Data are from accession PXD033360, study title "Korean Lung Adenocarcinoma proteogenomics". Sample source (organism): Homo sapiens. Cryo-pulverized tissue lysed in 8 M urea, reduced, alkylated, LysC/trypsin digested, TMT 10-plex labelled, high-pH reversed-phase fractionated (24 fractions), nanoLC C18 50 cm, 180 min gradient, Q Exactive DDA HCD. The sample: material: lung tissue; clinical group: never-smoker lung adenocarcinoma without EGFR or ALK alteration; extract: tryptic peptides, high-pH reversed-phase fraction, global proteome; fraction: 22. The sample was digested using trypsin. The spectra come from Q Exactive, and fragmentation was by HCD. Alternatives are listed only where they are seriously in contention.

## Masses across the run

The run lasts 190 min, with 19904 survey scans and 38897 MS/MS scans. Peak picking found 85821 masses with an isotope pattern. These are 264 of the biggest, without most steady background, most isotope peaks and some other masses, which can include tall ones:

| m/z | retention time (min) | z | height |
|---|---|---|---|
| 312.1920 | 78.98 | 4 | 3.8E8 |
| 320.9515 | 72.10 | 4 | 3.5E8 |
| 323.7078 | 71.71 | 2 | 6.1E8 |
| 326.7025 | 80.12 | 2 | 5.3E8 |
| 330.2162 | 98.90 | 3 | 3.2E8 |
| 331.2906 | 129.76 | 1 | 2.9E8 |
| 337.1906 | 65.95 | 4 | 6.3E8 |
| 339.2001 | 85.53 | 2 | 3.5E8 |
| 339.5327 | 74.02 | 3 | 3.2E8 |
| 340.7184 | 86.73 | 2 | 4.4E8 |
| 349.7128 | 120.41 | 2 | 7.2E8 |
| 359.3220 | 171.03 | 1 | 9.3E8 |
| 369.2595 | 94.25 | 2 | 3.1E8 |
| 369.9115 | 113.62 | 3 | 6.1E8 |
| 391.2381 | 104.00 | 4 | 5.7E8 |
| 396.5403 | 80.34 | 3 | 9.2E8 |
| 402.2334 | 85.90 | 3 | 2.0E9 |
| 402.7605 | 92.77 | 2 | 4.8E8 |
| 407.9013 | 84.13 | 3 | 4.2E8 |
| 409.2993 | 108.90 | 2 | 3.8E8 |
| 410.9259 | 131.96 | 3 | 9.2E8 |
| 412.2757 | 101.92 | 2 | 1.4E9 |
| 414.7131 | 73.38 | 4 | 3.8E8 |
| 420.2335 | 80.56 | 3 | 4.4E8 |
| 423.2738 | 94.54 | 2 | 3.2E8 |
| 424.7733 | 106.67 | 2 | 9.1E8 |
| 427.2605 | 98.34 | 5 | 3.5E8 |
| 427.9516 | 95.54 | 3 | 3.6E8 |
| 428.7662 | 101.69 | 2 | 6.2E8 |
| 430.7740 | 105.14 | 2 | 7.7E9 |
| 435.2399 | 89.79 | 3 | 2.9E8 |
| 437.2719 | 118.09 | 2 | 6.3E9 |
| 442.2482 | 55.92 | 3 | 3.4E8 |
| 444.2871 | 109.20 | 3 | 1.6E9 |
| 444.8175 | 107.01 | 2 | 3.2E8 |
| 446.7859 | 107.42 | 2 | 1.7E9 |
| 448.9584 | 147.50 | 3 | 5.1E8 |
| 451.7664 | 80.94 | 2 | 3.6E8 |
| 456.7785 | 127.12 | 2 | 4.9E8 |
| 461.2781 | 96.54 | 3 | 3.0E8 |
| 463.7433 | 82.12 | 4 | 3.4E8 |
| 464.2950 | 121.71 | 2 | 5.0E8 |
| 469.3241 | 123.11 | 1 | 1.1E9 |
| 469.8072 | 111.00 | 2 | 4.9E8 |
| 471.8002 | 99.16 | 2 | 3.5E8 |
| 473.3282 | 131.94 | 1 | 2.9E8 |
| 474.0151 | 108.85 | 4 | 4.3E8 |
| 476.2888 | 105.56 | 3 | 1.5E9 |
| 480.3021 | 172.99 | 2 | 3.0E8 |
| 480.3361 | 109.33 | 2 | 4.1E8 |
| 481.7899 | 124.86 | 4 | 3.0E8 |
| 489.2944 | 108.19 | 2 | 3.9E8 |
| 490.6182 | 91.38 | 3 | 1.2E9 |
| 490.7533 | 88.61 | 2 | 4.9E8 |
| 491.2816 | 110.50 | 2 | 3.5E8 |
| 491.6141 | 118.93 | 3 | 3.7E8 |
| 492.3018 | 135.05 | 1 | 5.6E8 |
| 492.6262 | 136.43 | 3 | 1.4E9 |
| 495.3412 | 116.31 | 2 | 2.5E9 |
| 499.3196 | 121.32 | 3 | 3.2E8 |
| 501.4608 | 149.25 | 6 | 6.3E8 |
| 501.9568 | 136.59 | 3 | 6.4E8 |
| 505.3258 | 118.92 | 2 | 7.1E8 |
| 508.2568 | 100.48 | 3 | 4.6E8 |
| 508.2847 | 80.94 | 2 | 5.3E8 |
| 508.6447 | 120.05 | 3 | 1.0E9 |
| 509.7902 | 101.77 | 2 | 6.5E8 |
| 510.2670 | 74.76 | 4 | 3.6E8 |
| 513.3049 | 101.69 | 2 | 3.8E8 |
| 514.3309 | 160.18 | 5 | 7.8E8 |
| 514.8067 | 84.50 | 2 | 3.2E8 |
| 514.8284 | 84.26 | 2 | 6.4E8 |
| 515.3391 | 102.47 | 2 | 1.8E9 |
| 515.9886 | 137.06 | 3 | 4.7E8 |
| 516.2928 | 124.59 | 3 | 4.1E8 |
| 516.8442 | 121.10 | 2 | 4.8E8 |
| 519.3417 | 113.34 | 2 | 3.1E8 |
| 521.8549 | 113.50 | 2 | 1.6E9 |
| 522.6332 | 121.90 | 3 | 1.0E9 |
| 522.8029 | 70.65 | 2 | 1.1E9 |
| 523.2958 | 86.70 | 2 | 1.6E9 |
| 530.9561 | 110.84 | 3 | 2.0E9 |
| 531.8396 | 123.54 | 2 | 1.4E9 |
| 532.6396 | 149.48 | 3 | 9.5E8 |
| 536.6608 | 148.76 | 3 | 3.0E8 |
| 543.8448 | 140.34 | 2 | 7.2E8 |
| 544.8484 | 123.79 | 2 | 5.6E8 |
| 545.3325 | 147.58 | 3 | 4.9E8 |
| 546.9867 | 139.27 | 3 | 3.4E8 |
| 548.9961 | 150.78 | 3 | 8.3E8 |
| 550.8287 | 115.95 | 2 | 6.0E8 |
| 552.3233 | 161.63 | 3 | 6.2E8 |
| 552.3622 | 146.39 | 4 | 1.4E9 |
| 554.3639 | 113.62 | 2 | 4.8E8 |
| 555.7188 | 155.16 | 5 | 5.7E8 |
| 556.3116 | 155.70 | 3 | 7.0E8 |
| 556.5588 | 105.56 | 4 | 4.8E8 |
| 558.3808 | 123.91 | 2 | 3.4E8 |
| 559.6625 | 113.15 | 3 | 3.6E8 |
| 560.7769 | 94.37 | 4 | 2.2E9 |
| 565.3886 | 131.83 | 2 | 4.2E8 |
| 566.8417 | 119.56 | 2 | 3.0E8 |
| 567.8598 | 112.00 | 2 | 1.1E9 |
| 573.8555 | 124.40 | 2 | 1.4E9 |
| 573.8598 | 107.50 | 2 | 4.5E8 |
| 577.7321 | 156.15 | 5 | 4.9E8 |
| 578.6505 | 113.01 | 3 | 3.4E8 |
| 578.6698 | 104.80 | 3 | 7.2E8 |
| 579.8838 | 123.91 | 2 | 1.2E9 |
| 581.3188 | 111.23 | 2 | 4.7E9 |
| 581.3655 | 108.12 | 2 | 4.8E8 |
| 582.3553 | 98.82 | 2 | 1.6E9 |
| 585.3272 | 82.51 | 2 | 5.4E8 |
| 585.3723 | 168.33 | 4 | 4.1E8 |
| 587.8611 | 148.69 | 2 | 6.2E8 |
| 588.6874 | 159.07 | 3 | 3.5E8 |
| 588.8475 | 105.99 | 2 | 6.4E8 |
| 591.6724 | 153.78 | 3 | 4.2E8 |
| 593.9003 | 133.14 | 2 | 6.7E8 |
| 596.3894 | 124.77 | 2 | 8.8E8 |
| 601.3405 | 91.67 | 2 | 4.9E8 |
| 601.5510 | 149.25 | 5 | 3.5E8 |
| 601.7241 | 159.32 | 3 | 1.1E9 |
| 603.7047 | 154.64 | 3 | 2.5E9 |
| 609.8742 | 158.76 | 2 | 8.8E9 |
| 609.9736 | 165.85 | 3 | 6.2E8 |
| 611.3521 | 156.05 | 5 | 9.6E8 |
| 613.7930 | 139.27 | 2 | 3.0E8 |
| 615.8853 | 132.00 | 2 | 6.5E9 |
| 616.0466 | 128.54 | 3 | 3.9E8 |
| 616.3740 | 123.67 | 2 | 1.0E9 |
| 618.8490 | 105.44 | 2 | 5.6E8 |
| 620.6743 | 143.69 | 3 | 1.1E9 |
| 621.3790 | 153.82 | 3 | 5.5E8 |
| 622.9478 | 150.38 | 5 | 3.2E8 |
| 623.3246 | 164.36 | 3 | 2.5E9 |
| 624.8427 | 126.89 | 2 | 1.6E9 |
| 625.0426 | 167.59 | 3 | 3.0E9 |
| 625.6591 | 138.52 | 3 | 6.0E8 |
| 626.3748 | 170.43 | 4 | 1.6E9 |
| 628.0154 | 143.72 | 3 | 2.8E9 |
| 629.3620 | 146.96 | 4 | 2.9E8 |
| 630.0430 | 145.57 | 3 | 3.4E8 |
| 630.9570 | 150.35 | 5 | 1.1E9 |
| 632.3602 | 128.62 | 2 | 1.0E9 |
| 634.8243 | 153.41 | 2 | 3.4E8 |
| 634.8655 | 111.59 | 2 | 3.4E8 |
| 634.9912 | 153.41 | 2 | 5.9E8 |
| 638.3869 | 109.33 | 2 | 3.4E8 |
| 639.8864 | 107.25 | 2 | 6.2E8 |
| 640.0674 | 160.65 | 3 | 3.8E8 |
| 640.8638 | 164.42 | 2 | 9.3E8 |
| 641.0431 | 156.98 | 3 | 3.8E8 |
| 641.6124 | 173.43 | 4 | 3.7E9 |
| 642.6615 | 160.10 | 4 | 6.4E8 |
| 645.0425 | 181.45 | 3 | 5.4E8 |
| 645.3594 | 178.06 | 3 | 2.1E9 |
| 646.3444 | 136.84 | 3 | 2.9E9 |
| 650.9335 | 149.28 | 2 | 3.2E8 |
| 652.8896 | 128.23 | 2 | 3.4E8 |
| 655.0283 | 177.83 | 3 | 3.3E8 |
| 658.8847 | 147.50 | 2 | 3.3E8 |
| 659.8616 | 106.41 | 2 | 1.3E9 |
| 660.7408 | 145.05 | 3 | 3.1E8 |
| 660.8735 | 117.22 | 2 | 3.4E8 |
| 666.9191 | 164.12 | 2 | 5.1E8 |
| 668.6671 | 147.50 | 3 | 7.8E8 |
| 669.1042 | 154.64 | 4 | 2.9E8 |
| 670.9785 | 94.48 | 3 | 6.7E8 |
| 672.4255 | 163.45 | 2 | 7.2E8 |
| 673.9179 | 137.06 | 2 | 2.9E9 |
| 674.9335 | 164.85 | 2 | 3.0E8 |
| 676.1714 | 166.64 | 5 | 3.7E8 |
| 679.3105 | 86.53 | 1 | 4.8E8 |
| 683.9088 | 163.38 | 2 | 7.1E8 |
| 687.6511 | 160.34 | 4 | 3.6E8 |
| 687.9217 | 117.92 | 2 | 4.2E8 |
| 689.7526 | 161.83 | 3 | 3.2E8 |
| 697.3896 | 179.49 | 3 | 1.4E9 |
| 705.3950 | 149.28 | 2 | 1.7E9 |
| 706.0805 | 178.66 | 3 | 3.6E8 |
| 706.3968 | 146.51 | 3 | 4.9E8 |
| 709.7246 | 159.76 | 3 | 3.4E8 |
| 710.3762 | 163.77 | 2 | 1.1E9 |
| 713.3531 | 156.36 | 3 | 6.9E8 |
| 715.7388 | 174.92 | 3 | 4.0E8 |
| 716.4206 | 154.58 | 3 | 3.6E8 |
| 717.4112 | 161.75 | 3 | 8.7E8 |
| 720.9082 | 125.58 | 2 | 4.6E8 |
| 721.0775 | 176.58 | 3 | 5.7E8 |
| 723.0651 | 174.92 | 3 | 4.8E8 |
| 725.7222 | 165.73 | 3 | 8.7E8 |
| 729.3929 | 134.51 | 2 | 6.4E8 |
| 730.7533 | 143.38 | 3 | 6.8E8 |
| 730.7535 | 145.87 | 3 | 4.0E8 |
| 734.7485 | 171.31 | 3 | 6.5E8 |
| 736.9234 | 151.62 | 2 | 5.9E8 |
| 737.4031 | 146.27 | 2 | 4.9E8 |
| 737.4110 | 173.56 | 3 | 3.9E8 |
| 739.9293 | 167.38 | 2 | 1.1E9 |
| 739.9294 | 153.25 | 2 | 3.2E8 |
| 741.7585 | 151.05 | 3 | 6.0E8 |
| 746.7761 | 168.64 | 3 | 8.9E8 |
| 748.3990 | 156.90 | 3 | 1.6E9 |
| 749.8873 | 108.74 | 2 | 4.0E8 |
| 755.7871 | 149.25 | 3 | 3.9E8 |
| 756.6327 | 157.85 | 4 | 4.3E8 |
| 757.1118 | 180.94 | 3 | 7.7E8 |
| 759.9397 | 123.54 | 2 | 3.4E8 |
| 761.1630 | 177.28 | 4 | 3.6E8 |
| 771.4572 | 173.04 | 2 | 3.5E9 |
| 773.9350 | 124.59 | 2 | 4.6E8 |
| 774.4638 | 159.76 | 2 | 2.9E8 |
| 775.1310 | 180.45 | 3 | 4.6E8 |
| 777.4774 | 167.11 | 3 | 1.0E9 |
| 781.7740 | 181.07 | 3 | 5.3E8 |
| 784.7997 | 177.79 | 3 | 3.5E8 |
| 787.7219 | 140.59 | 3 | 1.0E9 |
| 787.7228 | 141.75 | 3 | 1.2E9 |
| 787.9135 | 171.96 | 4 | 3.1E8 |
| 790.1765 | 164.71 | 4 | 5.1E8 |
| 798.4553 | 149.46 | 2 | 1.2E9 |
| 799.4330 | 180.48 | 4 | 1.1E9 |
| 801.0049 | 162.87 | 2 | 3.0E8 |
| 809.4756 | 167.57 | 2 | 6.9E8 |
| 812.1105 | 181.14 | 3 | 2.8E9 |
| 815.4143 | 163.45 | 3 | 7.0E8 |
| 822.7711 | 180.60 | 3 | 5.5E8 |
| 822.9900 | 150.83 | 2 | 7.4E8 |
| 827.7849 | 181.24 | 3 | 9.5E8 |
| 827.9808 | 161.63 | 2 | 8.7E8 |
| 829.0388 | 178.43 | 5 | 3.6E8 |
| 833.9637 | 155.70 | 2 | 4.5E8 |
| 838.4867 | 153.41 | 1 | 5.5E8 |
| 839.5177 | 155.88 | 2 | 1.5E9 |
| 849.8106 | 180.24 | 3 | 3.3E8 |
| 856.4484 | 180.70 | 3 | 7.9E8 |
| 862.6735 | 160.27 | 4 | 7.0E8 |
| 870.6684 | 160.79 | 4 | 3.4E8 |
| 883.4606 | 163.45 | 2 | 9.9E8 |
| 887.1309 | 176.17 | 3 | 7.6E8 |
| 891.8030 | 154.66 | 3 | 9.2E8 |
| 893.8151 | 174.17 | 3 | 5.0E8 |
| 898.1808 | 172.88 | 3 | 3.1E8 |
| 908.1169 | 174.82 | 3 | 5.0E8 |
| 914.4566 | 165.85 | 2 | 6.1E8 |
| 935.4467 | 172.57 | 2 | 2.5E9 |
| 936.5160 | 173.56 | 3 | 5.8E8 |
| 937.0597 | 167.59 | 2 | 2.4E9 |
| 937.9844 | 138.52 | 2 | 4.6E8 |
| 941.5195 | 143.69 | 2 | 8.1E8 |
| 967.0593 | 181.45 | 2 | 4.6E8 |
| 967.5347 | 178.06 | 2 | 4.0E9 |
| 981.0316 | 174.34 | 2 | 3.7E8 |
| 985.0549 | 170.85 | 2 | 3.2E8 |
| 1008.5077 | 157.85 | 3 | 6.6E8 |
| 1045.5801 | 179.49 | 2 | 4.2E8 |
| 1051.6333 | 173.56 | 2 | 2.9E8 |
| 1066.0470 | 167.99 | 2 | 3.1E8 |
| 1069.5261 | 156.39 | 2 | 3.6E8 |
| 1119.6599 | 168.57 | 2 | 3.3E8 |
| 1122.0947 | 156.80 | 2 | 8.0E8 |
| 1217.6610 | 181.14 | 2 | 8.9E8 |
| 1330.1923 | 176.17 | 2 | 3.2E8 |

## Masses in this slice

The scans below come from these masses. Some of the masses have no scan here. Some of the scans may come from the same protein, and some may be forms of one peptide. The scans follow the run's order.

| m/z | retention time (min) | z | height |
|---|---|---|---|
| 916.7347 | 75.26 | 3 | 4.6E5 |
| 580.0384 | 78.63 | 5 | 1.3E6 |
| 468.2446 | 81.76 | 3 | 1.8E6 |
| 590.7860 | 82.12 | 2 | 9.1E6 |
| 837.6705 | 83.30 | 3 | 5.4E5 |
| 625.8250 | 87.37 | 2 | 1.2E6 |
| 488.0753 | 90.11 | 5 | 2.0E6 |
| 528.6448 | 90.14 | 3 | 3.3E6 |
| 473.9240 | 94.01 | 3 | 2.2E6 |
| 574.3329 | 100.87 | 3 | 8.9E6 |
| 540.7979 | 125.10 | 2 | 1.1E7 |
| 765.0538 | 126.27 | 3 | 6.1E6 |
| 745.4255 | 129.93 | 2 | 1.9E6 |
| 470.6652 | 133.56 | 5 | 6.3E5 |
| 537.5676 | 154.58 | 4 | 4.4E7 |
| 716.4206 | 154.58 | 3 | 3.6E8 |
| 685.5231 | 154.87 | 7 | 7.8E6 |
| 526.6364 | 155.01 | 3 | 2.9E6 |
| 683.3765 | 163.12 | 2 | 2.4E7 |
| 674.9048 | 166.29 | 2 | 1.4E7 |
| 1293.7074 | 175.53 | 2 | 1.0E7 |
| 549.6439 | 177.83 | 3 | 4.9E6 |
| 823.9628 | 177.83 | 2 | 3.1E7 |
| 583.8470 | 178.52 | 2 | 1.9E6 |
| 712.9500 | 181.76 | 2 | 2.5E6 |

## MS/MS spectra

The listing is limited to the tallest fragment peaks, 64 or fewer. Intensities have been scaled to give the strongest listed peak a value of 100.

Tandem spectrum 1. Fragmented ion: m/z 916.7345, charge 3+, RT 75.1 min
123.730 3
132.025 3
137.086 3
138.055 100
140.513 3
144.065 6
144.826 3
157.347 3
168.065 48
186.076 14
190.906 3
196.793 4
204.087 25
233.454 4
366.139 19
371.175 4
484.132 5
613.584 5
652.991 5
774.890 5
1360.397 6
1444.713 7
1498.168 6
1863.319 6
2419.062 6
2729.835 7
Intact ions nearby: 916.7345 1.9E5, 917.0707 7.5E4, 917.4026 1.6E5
Likeliest peptide: not identified

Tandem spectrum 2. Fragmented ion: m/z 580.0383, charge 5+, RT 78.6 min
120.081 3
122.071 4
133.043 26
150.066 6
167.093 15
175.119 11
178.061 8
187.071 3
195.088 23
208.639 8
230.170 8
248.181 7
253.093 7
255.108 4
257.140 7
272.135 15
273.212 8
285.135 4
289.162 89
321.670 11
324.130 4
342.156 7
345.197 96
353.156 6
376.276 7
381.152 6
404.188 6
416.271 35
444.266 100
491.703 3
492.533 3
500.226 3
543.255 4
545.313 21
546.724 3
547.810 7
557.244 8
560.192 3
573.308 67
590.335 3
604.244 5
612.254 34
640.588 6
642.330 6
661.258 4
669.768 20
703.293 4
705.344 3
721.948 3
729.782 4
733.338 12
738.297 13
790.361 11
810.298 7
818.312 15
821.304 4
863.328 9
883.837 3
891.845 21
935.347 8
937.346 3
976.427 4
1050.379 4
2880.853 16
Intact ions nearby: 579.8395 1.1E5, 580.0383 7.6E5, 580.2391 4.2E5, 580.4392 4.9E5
Likeliest peptide: (tmt)-DVEC(cam)GEGHFC(cam)HDNQTC(cam)C(cam)RDNR with an M+1 precursor, probability 99%
Assignments:
ion	m/z
y1 +R	175.119
y2 +N	289.162
y3 +D	404.188
y9(2+)	612.254
y10(2+) +D	669.768
y11(2+) +H	738.297
y11(3+)	492.533
y12(2+) +C(cam)	818.312
y13(2+) +F	891.845
y14(3+) +H	640.588
b1 +(tmt)-D	345.197
b2 +V	444.266
b3 +E	573.308
b4 +C(cam)	733.338
b5 +G	790.361
b7 +EG	976.427
b8(2+) +H	557.244
y2-17	272.135
y5-17	703.293
y6-17	863.328
y8-17(2+)	546.724
y10-17(2+)	661.258
y11-17(2+)	729.782
a2	416.271
a3	545.313
a4	705.344
int. GH-28	167.093
int. GE	187.071
int. GH	195.088
int. HD	253.093
int. HF-28	257.140
int. HF	285.135
int. EGH	324.130
int. GHF	342.156
int. GEGH	381.152
int. FC(cam)HD	560.192
imm. F	120.081
imm. C(cam)	133.043
intact tag	230.170

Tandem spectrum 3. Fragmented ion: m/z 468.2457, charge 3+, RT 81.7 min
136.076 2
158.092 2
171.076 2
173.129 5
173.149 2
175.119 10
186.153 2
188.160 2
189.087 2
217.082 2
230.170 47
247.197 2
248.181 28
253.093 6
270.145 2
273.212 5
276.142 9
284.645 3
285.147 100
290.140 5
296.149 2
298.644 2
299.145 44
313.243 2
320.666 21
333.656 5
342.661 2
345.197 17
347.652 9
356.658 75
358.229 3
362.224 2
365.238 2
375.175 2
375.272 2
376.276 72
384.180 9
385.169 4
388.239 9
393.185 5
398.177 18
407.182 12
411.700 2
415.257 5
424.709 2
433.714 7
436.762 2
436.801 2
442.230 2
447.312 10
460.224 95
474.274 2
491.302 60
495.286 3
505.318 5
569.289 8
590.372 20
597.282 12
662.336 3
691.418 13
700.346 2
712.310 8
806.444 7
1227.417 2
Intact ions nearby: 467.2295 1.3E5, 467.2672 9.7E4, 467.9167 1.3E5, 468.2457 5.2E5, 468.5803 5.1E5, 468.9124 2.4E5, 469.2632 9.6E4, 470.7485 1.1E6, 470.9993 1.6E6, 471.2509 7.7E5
Likeliest peptide: (tmt)-DDHDTVDK(tmt), probability 99%
Assignments:
ion	m/z
y1 +K(tmt)	376.276
y2 +D	491.302
y3 +V	590.372
y4 +T	691.418
y5 +D	806.444
b1 +(tmt)-D	345.197
b2 +D	460.224
b3 +H	597.282
b3(2+)	299.145
b4 +D	712.310
b4(2+)	356.658
b5(2+) +T	407.182
y2-17	474.274
b3-18(2+)	290.140
b4-18(2+)	347.652
b5-18(2+)	398.177
a3	569.289
int. DT-28	189.087
int. DT	217.082
int. DH	253.093
intact tag	230.170

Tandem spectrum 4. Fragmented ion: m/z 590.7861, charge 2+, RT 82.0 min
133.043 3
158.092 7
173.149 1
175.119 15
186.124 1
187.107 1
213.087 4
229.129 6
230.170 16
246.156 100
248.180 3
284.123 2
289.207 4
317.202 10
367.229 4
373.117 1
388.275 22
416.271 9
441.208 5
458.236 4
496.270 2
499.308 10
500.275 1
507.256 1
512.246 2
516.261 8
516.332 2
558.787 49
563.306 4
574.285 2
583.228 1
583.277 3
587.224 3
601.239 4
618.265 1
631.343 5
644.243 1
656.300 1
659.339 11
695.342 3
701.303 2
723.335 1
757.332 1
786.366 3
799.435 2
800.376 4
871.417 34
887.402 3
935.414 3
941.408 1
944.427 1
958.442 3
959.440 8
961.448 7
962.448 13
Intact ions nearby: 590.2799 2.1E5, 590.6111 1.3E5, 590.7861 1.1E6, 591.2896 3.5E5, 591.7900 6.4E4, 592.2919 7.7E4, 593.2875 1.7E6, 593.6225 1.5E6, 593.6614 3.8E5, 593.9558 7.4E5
Likeliest peptide: (tmt)-SVM(ox)C(cam)PDAR, probability 99%
Assignments:
ion	m/z
y1 +R	175.119
y2 +A	246.156
y4 +PD	458.236
y5 +C(cam)	618.265
b1 +(tmt)-S	317.202
b2 +V	416.271
b3 +M(ox)	563.306
b4 +C(cam)	723.335
b6 +PD	935.414
y1-17	158.092
y2-17	229.129
y4-17	441.208
y5-17	601.239
y6-64	701.303
y7-64	800.376
b3-64	499.308
b4-64	659.339
b6-64	871.417
a1	289.207
a2	388.275
a4	695.342
prec-64(2+)	558.787
int. PD	213.087
int. PDA	284.123
int. C(cam)PD	373.117
imm. C(cam)	133.043
intact tag	230.170

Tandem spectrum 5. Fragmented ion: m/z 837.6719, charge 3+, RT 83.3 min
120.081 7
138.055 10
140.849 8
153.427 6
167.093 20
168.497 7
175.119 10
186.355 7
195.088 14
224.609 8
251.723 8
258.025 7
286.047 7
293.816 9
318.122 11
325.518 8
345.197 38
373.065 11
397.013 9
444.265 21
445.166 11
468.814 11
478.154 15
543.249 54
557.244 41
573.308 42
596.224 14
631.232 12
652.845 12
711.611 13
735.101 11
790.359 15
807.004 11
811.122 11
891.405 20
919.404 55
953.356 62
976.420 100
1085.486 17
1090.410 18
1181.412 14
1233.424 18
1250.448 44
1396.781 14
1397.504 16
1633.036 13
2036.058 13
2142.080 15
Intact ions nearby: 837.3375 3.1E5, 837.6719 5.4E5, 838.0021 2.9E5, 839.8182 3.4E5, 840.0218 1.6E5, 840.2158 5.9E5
Likeliest peptide: (tmt)-DVEC(cam)GEGHFC(cam)HDNQTC(cam)C(cam)R with an M+1 precursor, probability 99%
Assignments:
ion	m/z
y1 +R	175.119
y4 +TC(cam)C(cam)	596.224
y7 +DNQ	953.356
y8 +H	1090.410
y9 +C(cam)	1250.448
y10 +F	1397.504
b1 +(tmt)-D	345.197
b2 +V	444.265
b3 +E	573.308
b5 +C(cam)G	790.359
b6 +E	919.404
b7 +G	976.420
b8(2+) +H	557.244
y2-17	318.122
y3-17	478.154
y9-17	1233.424
a6	891.405
int. GH-28	167.093
int. GH	195.088
int. HFC(cam)	445.166
imm. F	120.081

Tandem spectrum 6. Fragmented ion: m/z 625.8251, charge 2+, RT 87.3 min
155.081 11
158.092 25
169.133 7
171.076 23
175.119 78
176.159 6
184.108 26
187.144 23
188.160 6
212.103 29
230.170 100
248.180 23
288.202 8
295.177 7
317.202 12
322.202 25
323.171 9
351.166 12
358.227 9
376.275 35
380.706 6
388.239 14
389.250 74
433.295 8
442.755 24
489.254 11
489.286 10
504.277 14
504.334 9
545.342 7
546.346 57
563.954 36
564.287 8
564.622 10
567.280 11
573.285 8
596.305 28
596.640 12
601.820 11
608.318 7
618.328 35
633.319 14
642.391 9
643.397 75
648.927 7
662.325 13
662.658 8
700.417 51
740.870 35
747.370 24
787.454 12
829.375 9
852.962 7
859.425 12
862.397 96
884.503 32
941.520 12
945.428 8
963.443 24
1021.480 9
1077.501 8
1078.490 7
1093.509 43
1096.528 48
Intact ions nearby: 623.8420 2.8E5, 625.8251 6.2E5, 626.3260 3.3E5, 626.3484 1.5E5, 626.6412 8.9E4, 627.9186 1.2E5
Likeliest peptide: (tmt)-SATEEDTIR, probability 99%
Assignments:
ion	m/z
y1 +R	175.119
y2 +I	288.202
y3 +T	389.250
y4 +D	504.277
y5 +E	633.319
b1 +(tmt)-S	317.202
b2 +A	388.239
b3 +T	489.286
b4 +E	618.328
b5 +E	747.370
b6 +D	862.397
b7 +T	963.443
y1-17	158.092
b7-18	945.428
intact tag	230.170

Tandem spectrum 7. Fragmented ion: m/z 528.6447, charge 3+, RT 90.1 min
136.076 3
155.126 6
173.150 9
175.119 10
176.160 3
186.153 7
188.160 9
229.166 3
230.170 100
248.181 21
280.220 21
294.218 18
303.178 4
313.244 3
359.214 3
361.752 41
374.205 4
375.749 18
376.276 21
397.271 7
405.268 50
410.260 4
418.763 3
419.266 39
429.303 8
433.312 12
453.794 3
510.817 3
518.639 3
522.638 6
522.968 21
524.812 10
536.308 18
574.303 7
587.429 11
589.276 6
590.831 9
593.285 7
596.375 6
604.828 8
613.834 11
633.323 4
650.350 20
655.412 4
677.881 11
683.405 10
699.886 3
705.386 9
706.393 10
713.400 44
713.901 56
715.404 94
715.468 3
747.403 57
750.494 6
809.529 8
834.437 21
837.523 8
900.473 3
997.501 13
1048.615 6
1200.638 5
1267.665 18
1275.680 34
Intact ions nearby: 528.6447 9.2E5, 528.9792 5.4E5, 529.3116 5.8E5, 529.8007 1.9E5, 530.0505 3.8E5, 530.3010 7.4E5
Likeliest peptide: (tmt)-K(tmt)YSPNC(cam)K(tmt), probability 99%
Assignments:
ion	m/z
y1 +K(tmt)	376.276
y2 +C(cam)	536.308
y3 +N	650.350
y4 +P	747.403
y4(2+)	374.205
y5 +S	834.437
y6 +Y	997.501
b1 +(tmt)-K(tmt)	587.429
b1(2+)	294.218
b2 +Y	750.494
b2(2+)	375.749
b3 +S	837.523
b3(2+)	419.266
b5 +PN	1048.615
b5(2+)	524.812
b6(2+) +C(cam)	604.828
y3-17	633.323
b3-18(2+)	410.260
a3	809.529
prec-18(3+)	522.638
prec-17(3+)	522.968
imm. Y	136.076
intact tag	230.170

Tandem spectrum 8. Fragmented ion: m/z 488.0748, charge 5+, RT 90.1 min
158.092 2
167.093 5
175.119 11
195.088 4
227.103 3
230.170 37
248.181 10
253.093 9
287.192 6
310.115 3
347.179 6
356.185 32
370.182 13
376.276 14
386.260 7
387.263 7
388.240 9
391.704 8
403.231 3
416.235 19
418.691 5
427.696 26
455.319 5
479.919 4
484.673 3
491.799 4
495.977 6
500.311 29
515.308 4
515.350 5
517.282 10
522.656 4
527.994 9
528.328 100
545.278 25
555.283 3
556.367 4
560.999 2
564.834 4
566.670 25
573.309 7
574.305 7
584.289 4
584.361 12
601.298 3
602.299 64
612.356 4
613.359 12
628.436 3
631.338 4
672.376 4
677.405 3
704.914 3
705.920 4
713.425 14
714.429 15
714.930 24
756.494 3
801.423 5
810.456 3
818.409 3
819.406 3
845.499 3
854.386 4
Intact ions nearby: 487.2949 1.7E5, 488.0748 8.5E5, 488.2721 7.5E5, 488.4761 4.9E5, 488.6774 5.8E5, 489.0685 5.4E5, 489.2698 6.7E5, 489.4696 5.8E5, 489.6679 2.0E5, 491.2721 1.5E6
Likeliest peptide: (tmt)-GEEGHDPK(tmt)EPEQLRK(tmt), probability 99%
Assignments:
ion	m/z
y1 +K(tmt)	376.276
y4(2+) +QLR	387.263
y6(2+) +PE	500.311
y7(2+) +E	564.834
y8(3+) +K(tmt)	495.977
y9(3+) +P	528.328
y10(3+) +D	566.670
y11(3+) +H	612.356
b1 +(tmt)-G	287.192
b2 +E	416.235
b3 +E	545.278
b4 +G	602.299
b5(2+) +H	370.182
b6 +D	854.386
b6(2+)	427.696
b9(3+) +PK(tmt)E	479.919
b11(3+) +PE	555.283
y2-17	515.350
y3-17	628.436
y4-17	756.494
y6-17(2+)	491.799
b4-18	584.289
b6-18(2+)	418.691
a2	388.240
a3	517.282
a4	574.305
prec-17(5+)	484.673
int. GH-28	167.093
int. GH	195.088
int. EP	227.103
int. HD	253.093
int. GHD	310.115
int. PK(tmt)	455.319
int. PK(tmt)E	584.361
int. PK(tmt)EPE	810.456
intact tag	230.170

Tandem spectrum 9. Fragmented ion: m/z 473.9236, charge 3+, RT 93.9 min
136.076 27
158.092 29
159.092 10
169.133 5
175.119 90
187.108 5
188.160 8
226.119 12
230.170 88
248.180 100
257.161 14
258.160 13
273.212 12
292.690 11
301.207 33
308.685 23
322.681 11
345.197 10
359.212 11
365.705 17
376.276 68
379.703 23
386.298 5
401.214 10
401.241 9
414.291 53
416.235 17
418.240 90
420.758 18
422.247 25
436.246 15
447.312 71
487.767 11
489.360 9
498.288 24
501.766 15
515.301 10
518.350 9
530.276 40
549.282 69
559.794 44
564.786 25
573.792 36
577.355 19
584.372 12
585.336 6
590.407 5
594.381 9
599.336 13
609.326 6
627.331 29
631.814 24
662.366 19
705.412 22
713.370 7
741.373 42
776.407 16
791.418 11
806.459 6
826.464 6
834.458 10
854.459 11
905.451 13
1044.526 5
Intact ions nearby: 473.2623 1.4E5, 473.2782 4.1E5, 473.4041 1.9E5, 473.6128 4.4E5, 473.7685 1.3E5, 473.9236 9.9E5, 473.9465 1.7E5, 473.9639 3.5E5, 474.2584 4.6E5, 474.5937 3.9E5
Likeliest peptide: (tmt)-ERENLMGSVR, probability 99%
Assignments:
ion	m/z
y1 +R	175.119
y4 +GSV	418.240
y5 +M	549.282
y6 +L	662.366
y7 +N	776.407
y8 +E	905.451
b1 +(tmt)-E	359.212
b2(2+) +R	258.160
b3(2+) +E	322.681
b4(2+) +N	379.703
b5(2+) +L	436.246
b6(2+) +M	501.766
b7(2+) +G	530.276
b8(2+) +S	573.792
y1-17	158.092
y2-17	257.161
y4-17	401.214
y9-17	1044.526
b2-17	498.288
b3-17	627.331
b4-17	741.373
b5-17	854.459
b8-18(2+)	564.786
int. SV	187.108
intact tag	230.170
Probable second peptide in the scan: (tmt)-ALYQEHAK(tmt) [z=3] - y1 376.276, b2 414.291, y2 447.312, b3 577.355, y3 584.372, b4 705.412, b5 834.458

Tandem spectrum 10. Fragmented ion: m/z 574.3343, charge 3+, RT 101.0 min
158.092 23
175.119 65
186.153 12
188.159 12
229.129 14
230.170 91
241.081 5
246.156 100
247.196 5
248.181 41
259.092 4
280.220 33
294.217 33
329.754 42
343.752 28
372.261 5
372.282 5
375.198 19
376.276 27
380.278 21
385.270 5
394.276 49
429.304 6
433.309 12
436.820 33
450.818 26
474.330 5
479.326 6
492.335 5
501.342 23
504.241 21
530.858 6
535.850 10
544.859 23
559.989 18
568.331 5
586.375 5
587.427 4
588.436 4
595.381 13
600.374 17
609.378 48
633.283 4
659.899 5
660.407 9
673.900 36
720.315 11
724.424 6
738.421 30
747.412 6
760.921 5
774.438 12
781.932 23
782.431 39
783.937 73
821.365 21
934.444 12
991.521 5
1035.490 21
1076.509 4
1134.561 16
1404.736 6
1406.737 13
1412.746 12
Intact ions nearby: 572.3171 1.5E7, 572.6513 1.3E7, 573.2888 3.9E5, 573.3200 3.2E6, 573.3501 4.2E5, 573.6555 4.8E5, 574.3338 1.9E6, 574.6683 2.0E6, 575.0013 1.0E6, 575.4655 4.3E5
Likeliest peptide: (tmt)-K(tmt)VTLTSEEEAR, probability 99%
Assignments:
ion	m/z
y1 +R	175.119
y2 +A	246.156
y3 +E	375.198
y4 +E	504.241
y5 +E	633.283
y6 +S	720.315
y7 +T	821.365
y8 +L	934.444
y9 +T	1035.490
y10 +V	1134.561
b1 +(tmt)-K(tmt)	587.427
b1(2+)	294.217
b2(2+) +V	343.752
b3(2+) +T	394.276
b4(2+) +L	450.818
b5(2+) +T	501.342
b6(2+) +S	544.859
b7(2+) +E	609.378
b8(2+) +E	673.900
b9(2+) +E	738.421
y1-17	158.092
y2-17	229.129
b3-18(2+)	385.270
b5-18(2+)	492.335
b6-18(2+)	535.850
b7-18(2+)	600.374
prec-18(3+)	568.331
int. EE-18	241.081
int. EE	259.092
intact tag	230.170

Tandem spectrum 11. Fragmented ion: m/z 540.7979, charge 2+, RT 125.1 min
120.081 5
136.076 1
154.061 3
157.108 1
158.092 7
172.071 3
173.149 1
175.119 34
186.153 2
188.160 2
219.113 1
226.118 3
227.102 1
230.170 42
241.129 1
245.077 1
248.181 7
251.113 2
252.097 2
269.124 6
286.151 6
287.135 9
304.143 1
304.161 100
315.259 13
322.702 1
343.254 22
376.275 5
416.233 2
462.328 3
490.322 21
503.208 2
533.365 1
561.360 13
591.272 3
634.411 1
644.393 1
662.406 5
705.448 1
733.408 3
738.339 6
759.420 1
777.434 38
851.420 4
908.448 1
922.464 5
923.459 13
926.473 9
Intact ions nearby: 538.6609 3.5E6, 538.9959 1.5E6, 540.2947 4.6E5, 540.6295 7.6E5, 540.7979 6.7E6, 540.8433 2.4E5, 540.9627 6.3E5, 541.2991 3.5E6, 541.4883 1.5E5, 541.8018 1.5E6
Likeliest peptide: (tmt)-LFATDER, probability 99%
Assignments:
ion	m/z
y1 +R	175.119
y2 +E	304.161
y5 +ATD	591.272
y6 +F	738.339
b1 +(tmt)-L	343.254
b2 +F	490.322
b3 +A	561.360
b4 +T	662.406
b5 +D	777.434
y1-18	157.108
y1-17	158.092
y2-18	286.151
y2-17	287.135
y4-17	503.208
b4-18	644.393
b5-18	759.420
a1	315.259
a2	462.328
a3	533.365
a4	634.411
int. FA	219.113
int. DE	245.077
imm. F	120.081
intact tag	230.170

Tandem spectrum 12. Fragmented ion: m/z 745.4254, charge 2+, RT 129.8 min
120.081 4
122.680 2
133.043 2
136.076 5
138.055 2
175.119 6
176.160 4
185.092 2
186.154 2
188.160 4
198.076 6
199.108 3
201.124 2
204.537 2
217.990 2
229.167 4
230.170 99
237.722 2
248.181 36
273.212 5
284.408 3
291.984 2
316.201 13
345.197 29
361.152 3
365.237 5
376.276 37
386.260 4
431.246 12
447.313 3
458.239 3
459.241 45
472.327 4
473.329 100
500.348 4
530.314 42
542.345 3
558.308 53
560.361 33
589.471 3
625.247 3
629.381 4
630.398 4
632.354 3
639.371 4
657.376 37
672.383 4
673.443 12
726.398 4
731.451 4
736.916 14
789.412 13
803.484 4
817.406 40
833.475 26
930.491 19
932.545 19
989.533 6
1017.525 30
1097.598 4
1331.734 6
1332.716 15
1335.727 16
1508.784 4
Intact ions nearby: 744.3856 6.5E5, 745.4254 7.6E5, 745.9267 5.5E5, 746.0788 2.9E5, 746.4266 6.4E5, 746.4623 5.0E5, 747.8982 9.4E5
Likeliest peptide: (tmt)-DNVVC(cam)LSPK(tmt), probability 99%
Assignments:
ion	m/z
y1 +K(tmt)	376.276
y2 +P	473.329
y3 +S	560.361
y4 +L	673.443
y5 +C(cam)	833.475
y6 +V	932.545
b1 +(tmt)-D	345.197
b2 +N	459.241
b3 +V	558.308
b4 +V	657.376
b5 +C(cam)	817.406
b6 +L	930.491
b7 +S	1017.525
y3-18	542.345
b4-18	639.371
a2	431.246
a3	530.314
a4	629.381
a5	789.412
a7	989.533
prec-17(2+)	736.916
int. SP	185.092
int. LS	201.124
int. C(cam)LS	361.152
imm. C(cam)	133.043
intact tag	230.170

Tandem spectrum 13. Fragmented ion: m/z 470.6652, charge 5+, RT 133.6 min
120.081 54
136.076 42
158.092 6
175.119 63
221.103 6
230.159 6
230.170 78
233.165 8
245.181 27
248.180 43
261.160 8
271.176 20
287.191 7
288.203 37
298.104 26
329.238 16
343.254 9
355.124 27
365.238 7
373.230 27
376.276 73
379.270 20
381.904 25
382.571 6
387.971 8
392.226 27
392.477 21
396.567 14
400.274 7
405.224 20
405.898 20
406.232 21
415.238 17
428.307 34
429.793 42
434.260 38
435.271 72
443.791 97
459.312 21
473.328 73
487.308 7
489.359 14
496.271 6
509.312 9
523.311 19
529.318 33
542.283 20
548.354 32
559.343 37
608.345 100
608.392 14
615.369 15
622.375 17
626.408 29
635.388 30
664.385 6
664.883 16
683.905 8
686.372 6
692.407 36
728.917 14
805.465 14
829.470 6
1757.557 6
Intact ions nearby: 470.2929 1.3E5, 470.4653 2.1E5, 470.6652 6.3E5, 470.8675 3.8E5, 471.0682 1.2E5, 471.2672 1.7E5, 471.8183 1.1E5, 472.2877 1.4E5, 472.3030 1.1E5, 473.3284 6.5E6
Likeliest peptide: (tmt)-LK(tmt)GEMM(ox)DLQHGSLFLR, probability 80% / (tmt)-LK(tmt)GEM(ox)MDLQHGSLFLR, probability 10%
Too few site-determining ions to place the modification firmly.
Assignments under the best match:
ion	m/z
y1 +R	175.119
y2 +L	288.203
y3 +F	435.271
y4 +L	548.354
y5 +S	635.388
y6 +G	692.407
y7 +H	829.470
y7(2+)	415.238
b1 +(tmt)-L	343.254
b3(2+) +K(tmt)G	379.270
b4(2+) +E	443.791
b5(2+) +M	509.312
y1-17	158.092
y2-17	271.176
y7-18(2+)	406.232
imm. F	120.081
intact tag	230.170

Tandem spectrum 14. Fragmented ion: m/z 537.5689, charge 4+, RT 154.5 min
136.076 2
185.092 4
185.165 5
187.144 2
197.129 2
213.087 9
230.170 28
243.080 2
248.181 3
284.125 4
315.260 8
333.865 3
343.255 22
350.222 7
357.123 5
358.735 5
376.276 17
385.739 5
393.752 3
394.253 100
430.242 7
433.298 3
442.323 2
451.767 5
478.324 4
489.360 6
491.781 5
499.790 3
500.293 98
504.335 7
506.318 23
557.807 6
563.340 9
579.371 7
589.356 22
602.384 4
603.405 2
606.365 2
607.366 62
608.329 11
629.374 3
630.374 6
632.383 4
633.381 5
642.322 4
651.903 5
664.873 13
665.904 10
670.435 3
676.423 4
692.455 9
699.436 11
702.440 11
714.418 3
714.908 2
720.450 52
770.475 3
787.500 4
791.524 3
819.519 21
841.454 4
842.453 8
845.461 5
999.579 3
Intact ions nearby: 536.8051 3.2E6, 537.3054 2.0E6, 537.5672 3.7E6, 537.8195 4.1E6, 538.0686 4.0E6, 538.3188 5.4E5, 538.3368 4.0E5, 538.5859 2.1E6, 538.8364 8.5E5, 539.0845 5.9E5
Likeliest peptide: (tmt)-LYTLVLTDPDAPSRK(tmt), probability 99%
Assignments:
ion	m/z
y1 +K(tmt)	376.276
y4(2+) +PSR	358.735
y5 +A	787.500
y5(2+)	394.253
y6(2+) +D	451.767
y7 +P	999.579
y7(2+)	500.293
y7(3+)	333.865
y8(2+) +D	557.807
y9(2+) +T	608.329
y10(2+) +L	664.873
b1 +(tmt)-L	343.255
b2 +Y	506.318
b3 +T	607.366
b4 +L	720.450
b5 +V	819.519
y3-17	602.384
y4-17	699.436
y4-17(2+)	350.222
y5-17	770.475
y5-17(2+)	385.739
y7-17(2+)	491.781
b3-18	589.356
b4-18	702.440
a1	315.260
a2	478.324
a3	579.371
a4	692.455
a5	791.524
int. PS	185.092
int. DP	213.087
int. PDA	284.125
imm. Y	136.076
intact tag	230.170

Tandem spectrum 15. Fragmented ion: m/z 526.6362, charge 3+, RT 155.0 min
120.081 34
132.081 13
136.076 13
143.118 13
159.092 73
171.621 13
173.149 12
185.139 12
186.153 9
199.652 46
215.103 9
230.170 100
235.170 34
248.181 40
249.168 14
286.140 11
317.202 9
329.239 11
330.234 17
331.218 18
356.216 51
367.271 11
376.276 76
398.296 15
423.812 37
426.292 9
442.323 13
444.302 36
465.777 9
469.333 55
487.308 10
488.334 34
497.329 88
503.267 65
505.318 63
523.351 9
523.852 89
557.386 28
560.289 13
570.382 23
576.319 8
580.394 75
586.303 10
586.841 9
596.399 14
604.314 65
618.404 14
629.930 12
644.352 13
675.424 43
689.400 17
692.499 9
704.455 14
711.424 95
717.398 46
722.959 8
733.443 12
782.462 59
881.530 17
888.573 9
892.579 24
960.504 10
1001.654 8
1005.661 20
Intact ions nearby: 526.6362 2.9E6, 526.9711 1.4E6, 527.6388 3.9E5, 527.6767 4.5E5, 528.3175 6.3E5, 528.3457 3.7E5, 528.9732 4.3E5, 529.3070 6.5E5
Likeliest peptide: (tmt)-SADTLWGIQ(deam)K(tmt), probability 99%
Assignments:
ion	m/z
y1 +K(tmt)	376.276
y2 +Q(deam)	505.318
y3 +I	618.404
y4 +G	675.424
b1 +(tmt)-S	317.202
b3 +AD	503.267
b4 +T	604.314
b5 +L	717.398
b7 +WG	960.504
y2-18	487.308
b4-18	586.303
a4	576.319
a5	689.400
imm. W	159.092
intact tag	230.170

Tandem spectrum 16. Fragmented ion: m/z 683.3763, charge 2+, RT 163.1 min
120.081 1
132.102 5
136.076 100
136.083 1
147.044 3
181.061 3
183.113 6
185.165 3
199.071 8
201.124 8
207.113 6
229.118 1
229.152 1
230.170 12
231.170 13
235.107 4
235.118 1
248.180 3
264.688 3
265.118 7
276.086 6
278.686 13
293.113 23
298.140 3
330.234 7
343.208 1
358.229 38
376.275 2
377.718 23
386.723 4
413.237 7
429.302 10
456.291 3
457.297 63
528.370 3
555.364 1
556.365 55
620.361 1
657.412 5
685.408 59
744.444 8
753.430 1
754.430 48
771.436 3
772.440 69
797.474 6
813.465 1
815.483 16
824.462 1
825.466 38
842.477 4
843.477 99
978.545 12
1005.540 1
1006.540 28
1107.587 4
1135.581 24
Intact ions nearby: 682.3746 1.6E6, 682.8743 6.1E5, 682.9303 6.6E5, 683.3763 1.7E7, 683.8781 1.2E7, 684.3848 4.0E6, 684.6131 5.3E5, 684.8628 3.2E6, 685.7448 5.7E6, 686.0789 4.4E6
Likeliest peptide: (tmt)-QVVESAYEVI, probability 99%
Assignments:
ion	m/z
y1 +I	132.102
y2 +V	231.170
b1 +(tmt)-Q	358.229
b2 +V	457.297
b3 +V	556.365
b4 +E	685.408
b5 +S	772.440
b6 +A	843.477
b7 +Y	1006.540
b8 +E	1135.581
b5-18	754.430
b6-18	825.466
a1	330.234
a2	429.302
a3	528.370
a4	657.412
a5	744.444
a6	815.483
a7	978.545
a8	1107.587
int. VE-28	201.124
int. AY-28	207.113
int. VE	229.118
int. AY	235.107
int. YE-28	265.118
int. YE	293.113
imm. Y	136.076
intact tag	230.170

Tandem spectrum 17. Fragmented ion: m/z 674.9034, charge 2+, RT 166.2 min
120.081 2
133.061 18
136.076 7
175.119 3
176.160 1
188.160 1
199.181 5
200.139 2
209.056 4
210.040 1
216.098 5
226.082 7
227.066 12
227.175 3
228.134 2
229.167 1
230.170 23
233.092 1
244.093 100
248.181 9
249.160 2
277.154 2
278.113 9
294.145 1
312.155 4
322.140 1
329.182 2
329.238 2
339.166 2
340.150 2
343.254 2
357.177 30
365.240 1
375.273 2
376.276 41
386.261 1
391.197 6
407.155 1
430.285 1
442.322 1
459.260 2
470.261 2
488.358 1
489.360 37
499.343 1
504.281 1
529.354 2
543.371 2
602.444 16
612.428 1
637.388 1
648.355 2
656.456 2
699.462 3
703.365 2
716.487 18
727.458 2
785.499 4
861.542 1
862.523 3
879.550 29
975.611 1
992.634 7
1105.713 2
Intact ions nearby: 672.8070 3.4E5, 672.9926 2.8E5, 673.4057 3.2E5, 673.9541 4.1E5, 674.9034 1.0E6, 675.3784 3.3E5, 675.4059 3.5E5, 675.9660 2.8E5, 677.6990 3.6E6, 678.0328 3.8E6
Likeliest peptide: DQLIYNLLK(tmt), probability 99%
Assignments:
ion	m/z
y1 +K(tmt)	376.276
y2 +L	489.360
y3 +L	602.444
y4 +N	716.487
y5 +Y	879.550
y6 +I	992.634
y7 +L	1105.713
b2 +DQ	244.093
b3 +L	357.177
b4 +I	470.261
y4-17	699.462
y5-17	862.523
y6-17	975.611
b2-18	226.082
b2-17	227.066
b3-18	339.166
b3-17	340.150
a2	216.098
a3	329.182
int. LI-28	199.181
int. NL-28	200.139
int. LI	227.175
int. NL	228.134
int. IY-28	249.160
int. IY	277.154
int. YN	278.113
int. IYN	391.197
int. LIYN	504.281
imm. Y	136.076
intact tag	230.170

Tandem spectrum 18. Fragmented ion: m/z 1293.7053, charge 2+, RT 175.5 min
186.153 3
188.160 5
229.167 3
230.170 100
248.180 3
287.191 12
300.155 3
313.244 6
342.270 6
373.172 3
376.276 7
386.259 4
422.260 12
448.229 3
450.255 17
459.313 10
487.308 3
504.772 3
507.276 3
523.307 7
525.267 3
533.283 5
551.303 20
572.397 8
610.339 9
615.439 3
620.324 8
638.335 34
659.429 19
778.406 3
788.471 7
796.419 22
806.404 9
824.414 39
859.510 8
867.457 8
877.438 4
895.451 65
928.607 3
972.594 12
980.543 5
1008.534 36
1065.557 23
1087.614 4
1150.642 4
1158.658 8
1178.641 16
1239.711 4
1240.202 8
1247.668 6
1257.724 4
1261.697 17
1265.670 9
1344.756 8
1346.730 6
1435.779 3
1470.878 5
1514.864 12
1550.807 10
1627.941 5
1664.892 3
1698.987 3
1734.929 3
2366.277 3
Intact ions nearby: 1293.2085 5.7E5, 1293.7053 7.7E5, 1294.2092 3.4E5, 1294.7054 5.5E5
Likeliest peptide: (tmt)-GYTSWAIGLSVADLAESIM(ox)K(tmt), probability 90%
Assignments:
ion	m/z
y1 +K(tmt)	376.276
y2 +M(ox)	523.307
b1 +(tmt)-G	287.191
b2 +Y	450.255
b3 +T	551.303
b4 +S	638.335
b5 +W	824.414
b6 +A	895.451
b7 +I	1008.534
b8 +G	1065.557
b9 +L	1178.641
b10 +S	1265.670
b12 +VA	1435.779
b13 +D	1550.807
b15 +LA	1734.929
y2-64	459.313
y3-64	572.397
y4-64	659.429
y5-64	788.471
y6-64	859.510
y7-64	972.594
y8-64	1087.614
y9-64	1158.658
y10-64	1257.724
y11-64	1344.756
y13-64	1514.864
y14-64	1627.941
y15-64	1698.987
b4-18	620.324
b5-18	806.404
b6-18	877.438
b10-18	1247.668
b11-18	1346.730
a2	422.260
a4	610.339
a5	796.419
a6	867.457
a7	980.543
a9	1150.642
prec-64(2+)	1261.697
int. ADL	300.155
int. SVAD	373.172
intact tag	230.170

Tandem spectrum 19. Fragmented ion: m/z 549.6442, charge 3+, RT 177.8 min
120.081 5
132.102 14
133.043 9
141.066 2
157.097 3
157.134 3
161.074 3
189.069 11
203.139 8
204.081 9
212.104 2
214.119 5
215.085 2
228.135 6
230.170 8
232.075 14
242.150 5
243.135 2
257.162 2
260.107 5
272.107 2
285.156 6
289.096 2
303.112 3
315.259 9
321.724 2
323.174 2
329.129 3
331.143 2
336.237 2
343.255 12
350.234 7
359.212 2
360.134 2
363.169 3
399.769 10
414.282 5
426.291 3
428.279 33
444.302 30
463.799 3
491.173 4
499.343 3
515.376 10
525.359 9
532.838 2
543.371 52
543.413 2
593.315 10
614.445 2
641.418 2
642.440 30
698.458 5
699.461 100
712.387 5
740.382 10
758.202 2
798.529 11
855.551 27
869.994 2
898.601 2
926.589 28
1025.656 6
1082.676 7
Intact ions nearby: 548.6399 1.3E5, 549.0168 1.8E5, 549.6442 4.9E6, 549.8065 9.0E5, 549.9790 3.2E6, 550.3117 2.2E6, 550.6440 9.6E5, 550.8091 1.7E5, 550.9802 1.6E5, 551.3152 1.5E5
Likeliest peptide: (tmt)-ITVVGVGAVGMAC(cam)AI, probability 99%
Assignments:
ion	m/z
y1 +I	132.102
y2 +A	203.139
y3 +C(cam)	363.169
b1 +(tmt)-I	343.255
b2 +T	444.302
b3 +V	543.371
b4 +V	642.440
b5 +G	699.461
b6 +V	798.529
b7 +G	855.551
b8 +A	926.589
b9 +V	1025.656
b10 +G	1082.676
b2-18	426.291
b3-18	525.359
a1	315.259
a3	515.376
a4	614.445
int. VG	157.097
int. GM-28	161.074
int. GM	189.069
int. AC(cam)-28	204.081
int. GVG	214.119
int. VGA	228.135
int. AC(cam)	232.075
int. GMA	260.107
int. GVGA	285.156
int. AC(cam)A	303.112
imm. C(cam)	133.043
intact tag	230.170

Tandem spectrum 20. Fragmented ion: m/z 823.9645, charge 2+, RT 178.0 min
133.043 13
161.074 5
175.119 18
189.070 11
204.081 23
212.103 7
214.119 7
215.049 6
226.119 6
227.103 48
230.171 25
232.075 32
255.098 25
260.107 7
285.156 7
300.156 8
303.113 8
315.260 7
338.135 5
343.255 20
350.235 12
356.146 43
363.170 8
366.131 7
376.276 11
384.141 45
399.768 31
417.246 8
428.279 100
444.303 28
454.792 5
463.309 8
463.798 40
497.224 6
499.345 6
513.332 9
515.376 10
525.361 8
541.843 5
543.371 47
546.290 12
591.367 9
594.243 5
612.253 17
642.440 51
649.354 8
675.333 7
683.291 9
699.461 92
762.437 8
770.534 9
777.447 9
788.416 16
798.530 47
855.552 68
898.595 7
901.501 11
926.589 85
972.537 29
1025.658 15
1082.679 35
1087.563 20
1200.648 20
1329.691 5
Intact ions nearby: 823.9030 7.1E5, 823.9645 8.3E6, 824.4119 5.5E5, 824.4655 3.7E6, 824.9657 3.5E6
Same neutral mass as scan 19, in a different charge state and at about the same time. The peaks in common include that scan's b4, b5, b6, b7, b8, b9, b10 and y3.
Likeliest peptide: (tmt)-ITVVGVGAVGMAC(cam)AI, probability 99%
Assignments:
ion	m/z
y3 +C(cam)AI	363.170
b1 +(tmt)-I	343.255
b2 +T	444.303
b3 +V	543.371
b4 +V	642.440
b5 +G	699.461
b6 +V	798.530
b7 +G	855.552
b8 +A	926.589
b9 +V	1025.658
b10 +G	1082.679
b3-18	525.361
a1	315.260
a3	515.376
a6	770.534
a8	898.595
int. GVG	214.119
int. GMA	260.107
int. GVGA	285.156
int. AC(cam)A	303.113
imm. C(cam)	133.043
intact tag	230.171

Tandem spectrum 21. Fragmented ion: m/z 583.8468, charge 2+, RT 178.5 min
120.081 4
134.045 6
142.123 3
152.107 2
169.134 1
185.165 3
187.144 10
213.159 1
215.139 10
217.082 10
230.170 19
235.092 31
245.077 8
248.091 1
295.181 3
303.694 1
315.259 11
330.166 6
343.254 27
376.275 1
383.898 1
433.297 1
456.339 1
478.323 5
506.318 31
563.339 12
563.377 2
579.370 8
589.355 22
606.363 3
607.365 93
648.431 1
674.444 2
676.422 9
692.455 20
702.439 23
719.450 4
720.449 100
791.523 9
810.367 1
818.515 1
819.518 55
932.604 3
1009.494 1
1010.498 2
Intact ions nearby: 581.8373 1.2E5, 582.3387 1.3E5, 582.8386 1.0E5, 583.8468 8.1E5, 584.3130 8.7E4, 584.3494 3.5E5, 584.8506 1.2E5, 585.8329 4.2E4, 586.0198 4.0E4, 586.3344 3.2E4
Against scan 14, the neutral mass is about 980.57 Da lighter. The peaks in common include that scan's b1, b2, b3, b4 and b5.
Likeliest peptide: (tmt)-LYTLVLTD, probability 95%
Assignments:
ion	m/z
y1 +D	134.045
y2 +T	235.092
b1 +(tmt)-L	343.254
b2 +Y	506.318
b3 +T	607.365
b4 +L	720.449
b5 +V	819.518
b6 +L	932.604
y2-18	217.082
y3-18	330.166
b3-18	589.355
b4-18	702.439
a1	315.259
a2	478.323
a3	579.370
a4	692.455
a5	791.523
int. LV-28	185.165
int. TL-28	187.144
int. LV	213.159
int. TL	215.139
intact tag	230.170

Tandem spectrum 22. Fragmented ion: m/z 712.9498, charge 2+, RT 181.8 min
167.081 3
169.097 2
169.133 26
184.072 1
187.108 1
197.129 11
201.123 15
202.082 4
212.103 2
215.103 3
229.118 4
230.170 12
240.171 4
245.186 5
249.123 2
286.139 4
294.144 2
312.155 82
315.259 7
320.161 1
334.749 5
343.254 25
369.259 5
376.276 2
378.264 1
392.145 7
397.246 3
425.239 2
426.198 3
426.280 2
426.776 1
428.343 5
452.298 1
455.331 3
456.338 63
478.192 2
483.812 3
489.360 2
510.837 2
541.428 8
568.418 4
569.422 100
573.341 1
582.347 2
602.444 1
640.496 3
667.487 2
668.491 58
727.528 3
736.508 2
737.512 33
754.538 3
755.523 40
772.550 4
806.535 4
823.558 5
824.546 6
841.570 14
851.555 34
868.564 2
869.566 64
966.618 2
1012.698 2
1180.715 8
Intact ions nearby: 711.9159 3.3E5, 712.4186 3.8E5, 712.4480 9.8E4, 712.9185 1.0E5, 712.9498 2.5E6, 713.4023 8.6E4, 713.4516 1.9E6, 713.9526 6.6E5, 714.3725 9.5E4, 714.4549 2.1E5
Likeliest peptide: (tmt)-LLIVSNPVDIL, probability 98%
Assignments:
ion	m/z
y2 +IL	245.186
b1 +(tmt)-L	343.254
b2 +L	456.338
b3 +I	569.422
b4 +V	668.491
b5 +S	755.523
b6 +N	869.566
b7 +P	966.618
b9 +VD	1180.715
b5-18	737.512
b6-18	851.555
a1	315.259
a2	428.343
a3	541.428
a4	640.496
a5	727.528
a6	841.570
int. VS-18	169.097
int. PV-28	169.133
int. SN-18	184.072
int. VS	187.108
int. PV	197.129
int. DI-28	201.123
int. SN	202.082
int. NP	212.103
int. VD	215.103
int. DI	229.118
int. PVD	312.155
int. PVDI	425.239
int. NPVD	426.198
intact tag	230.170

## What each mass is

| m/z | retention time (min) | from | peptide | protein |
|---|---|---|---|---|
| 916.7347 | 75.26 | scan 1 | unlabelled | - |
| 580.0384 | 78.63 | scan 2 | (tmt)-DVEC(cam)GEGHFC(cam)HDNQTC(cam)C(cam)RDNR with an M+1 precursor | GRN |
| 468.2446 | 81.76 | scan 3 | (tmt)-DDHDTVDK(tmt) | HNRNPA3 |
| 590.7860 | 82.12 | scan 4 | (tmt)-SVM(ox)C(cam)PDAR | GRN |
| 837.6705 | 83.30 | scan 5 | (tmt)-DVEC(cam)GEGHFC(cam)HDNQTC(cam)C(cam)R with an M+1 precursor | GRN |
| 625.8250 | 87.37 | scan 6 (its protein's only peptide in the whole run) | (tmt)-SATEEDTIR | LYRM2 (rests on one peptide) |
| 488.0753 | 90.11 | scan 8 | (tmt)-GEEGHDPK(tmt)EPEQLRK(tmt) | HNRNPA3 |
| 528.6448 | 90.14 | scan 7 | (tmt)-K(tmt)YSPNC(cam)K(tmt) | LDHA |
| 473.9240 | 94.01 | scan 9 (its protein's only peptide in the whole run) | (tmt)-ERENLMGSVR | GOSR1 (rests on one peptide) |
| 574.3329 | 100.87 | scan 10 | (tmt)-K(tmt)VTLTSEEEAR | LDHA |
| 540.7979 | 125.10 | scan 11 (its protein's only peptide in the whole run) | (tmt)-LFATDER | OSGEP (rests on one peptide) |
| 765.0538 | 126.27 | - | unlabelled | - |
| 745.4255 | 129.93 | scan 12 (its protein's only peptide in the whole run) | (tmt)-DNVVC(cam)LSPK(tmt) | NMD3 (rests on one peptide) |
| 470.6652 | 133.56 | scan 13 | (tmt)-LK(tmt)GEMM(ox)DLQHGSLFLR (site uncertain) | LDHA |
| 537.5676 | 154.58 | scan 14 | (tmt)-LYTLVLTDPDAPSRK(tmt) | PEBP1 |
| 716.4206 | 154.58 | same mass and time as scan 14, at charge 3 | (tmt)-LYTLVLTDPDAPSRK(tmt) | PEBP1 |
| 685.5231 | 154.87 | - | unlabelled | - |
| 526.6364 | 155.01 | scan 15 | (tmt)-SADTLWGIQ(deam)K(tmt) | LDHA |
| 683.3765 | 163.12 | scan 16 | (tmt)-QVVESAYEVI | LDHA |
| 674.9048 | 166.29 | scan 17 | DQLIYNLLK(tmt) | LDHA |
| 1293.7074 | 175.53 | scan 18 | (tmt)-GYTSWAIGLSVADLAESIM(ox)K(tmt) | LDHA |
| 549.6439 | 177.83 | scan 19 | (tmt)-ITVVGVGAVGMAC(cam)AI | LDHA |
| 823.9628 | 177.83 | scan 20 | (tmt)-ITVVGVGAVGMAC(cam)AI | LDHA |
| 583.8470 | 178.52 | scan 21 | (tmt)-LYTLVLTD | PEBP1 (or a close relative) |
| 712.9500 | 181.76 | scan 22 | (tmt)-LLIVSNPVDIL | LDHA (or a close relative) |

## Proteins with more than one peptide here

- Scans 2, 4 and 5: 3 peptides of Progranulin (GRN, P28799). These scans cover residues 205-212 and 518-538 of its 593 residues.
- Scans 3 and 8: 2 peptides of Heterogeneous nuclear ribonucleoprotein A3 (HNRNPA3, P51991). These scans cover residues 22-36 and 175-182 of its 378 residues.
- Scans 7, 10, 13, 15, 16, 17, 18, 19, 20 and 22: 9 peptides of L-lactate dehydrogenase A chain (LDHA, P00338). These scans cover residues 6-14, 23-37, 58-73, 126-143, 233-242, 246-265, 305-315 and 319-328 of its 332 residues. 1 of the peptides could also come from a close relative.
- Scans 14 and 21: 2 peptides of Phosphatidylethanolamine-binding protein 1 (PEBP1, P30086). These scans cover residues 63-77 of its 187 residues. 1 of the peptides could also come from a close relative.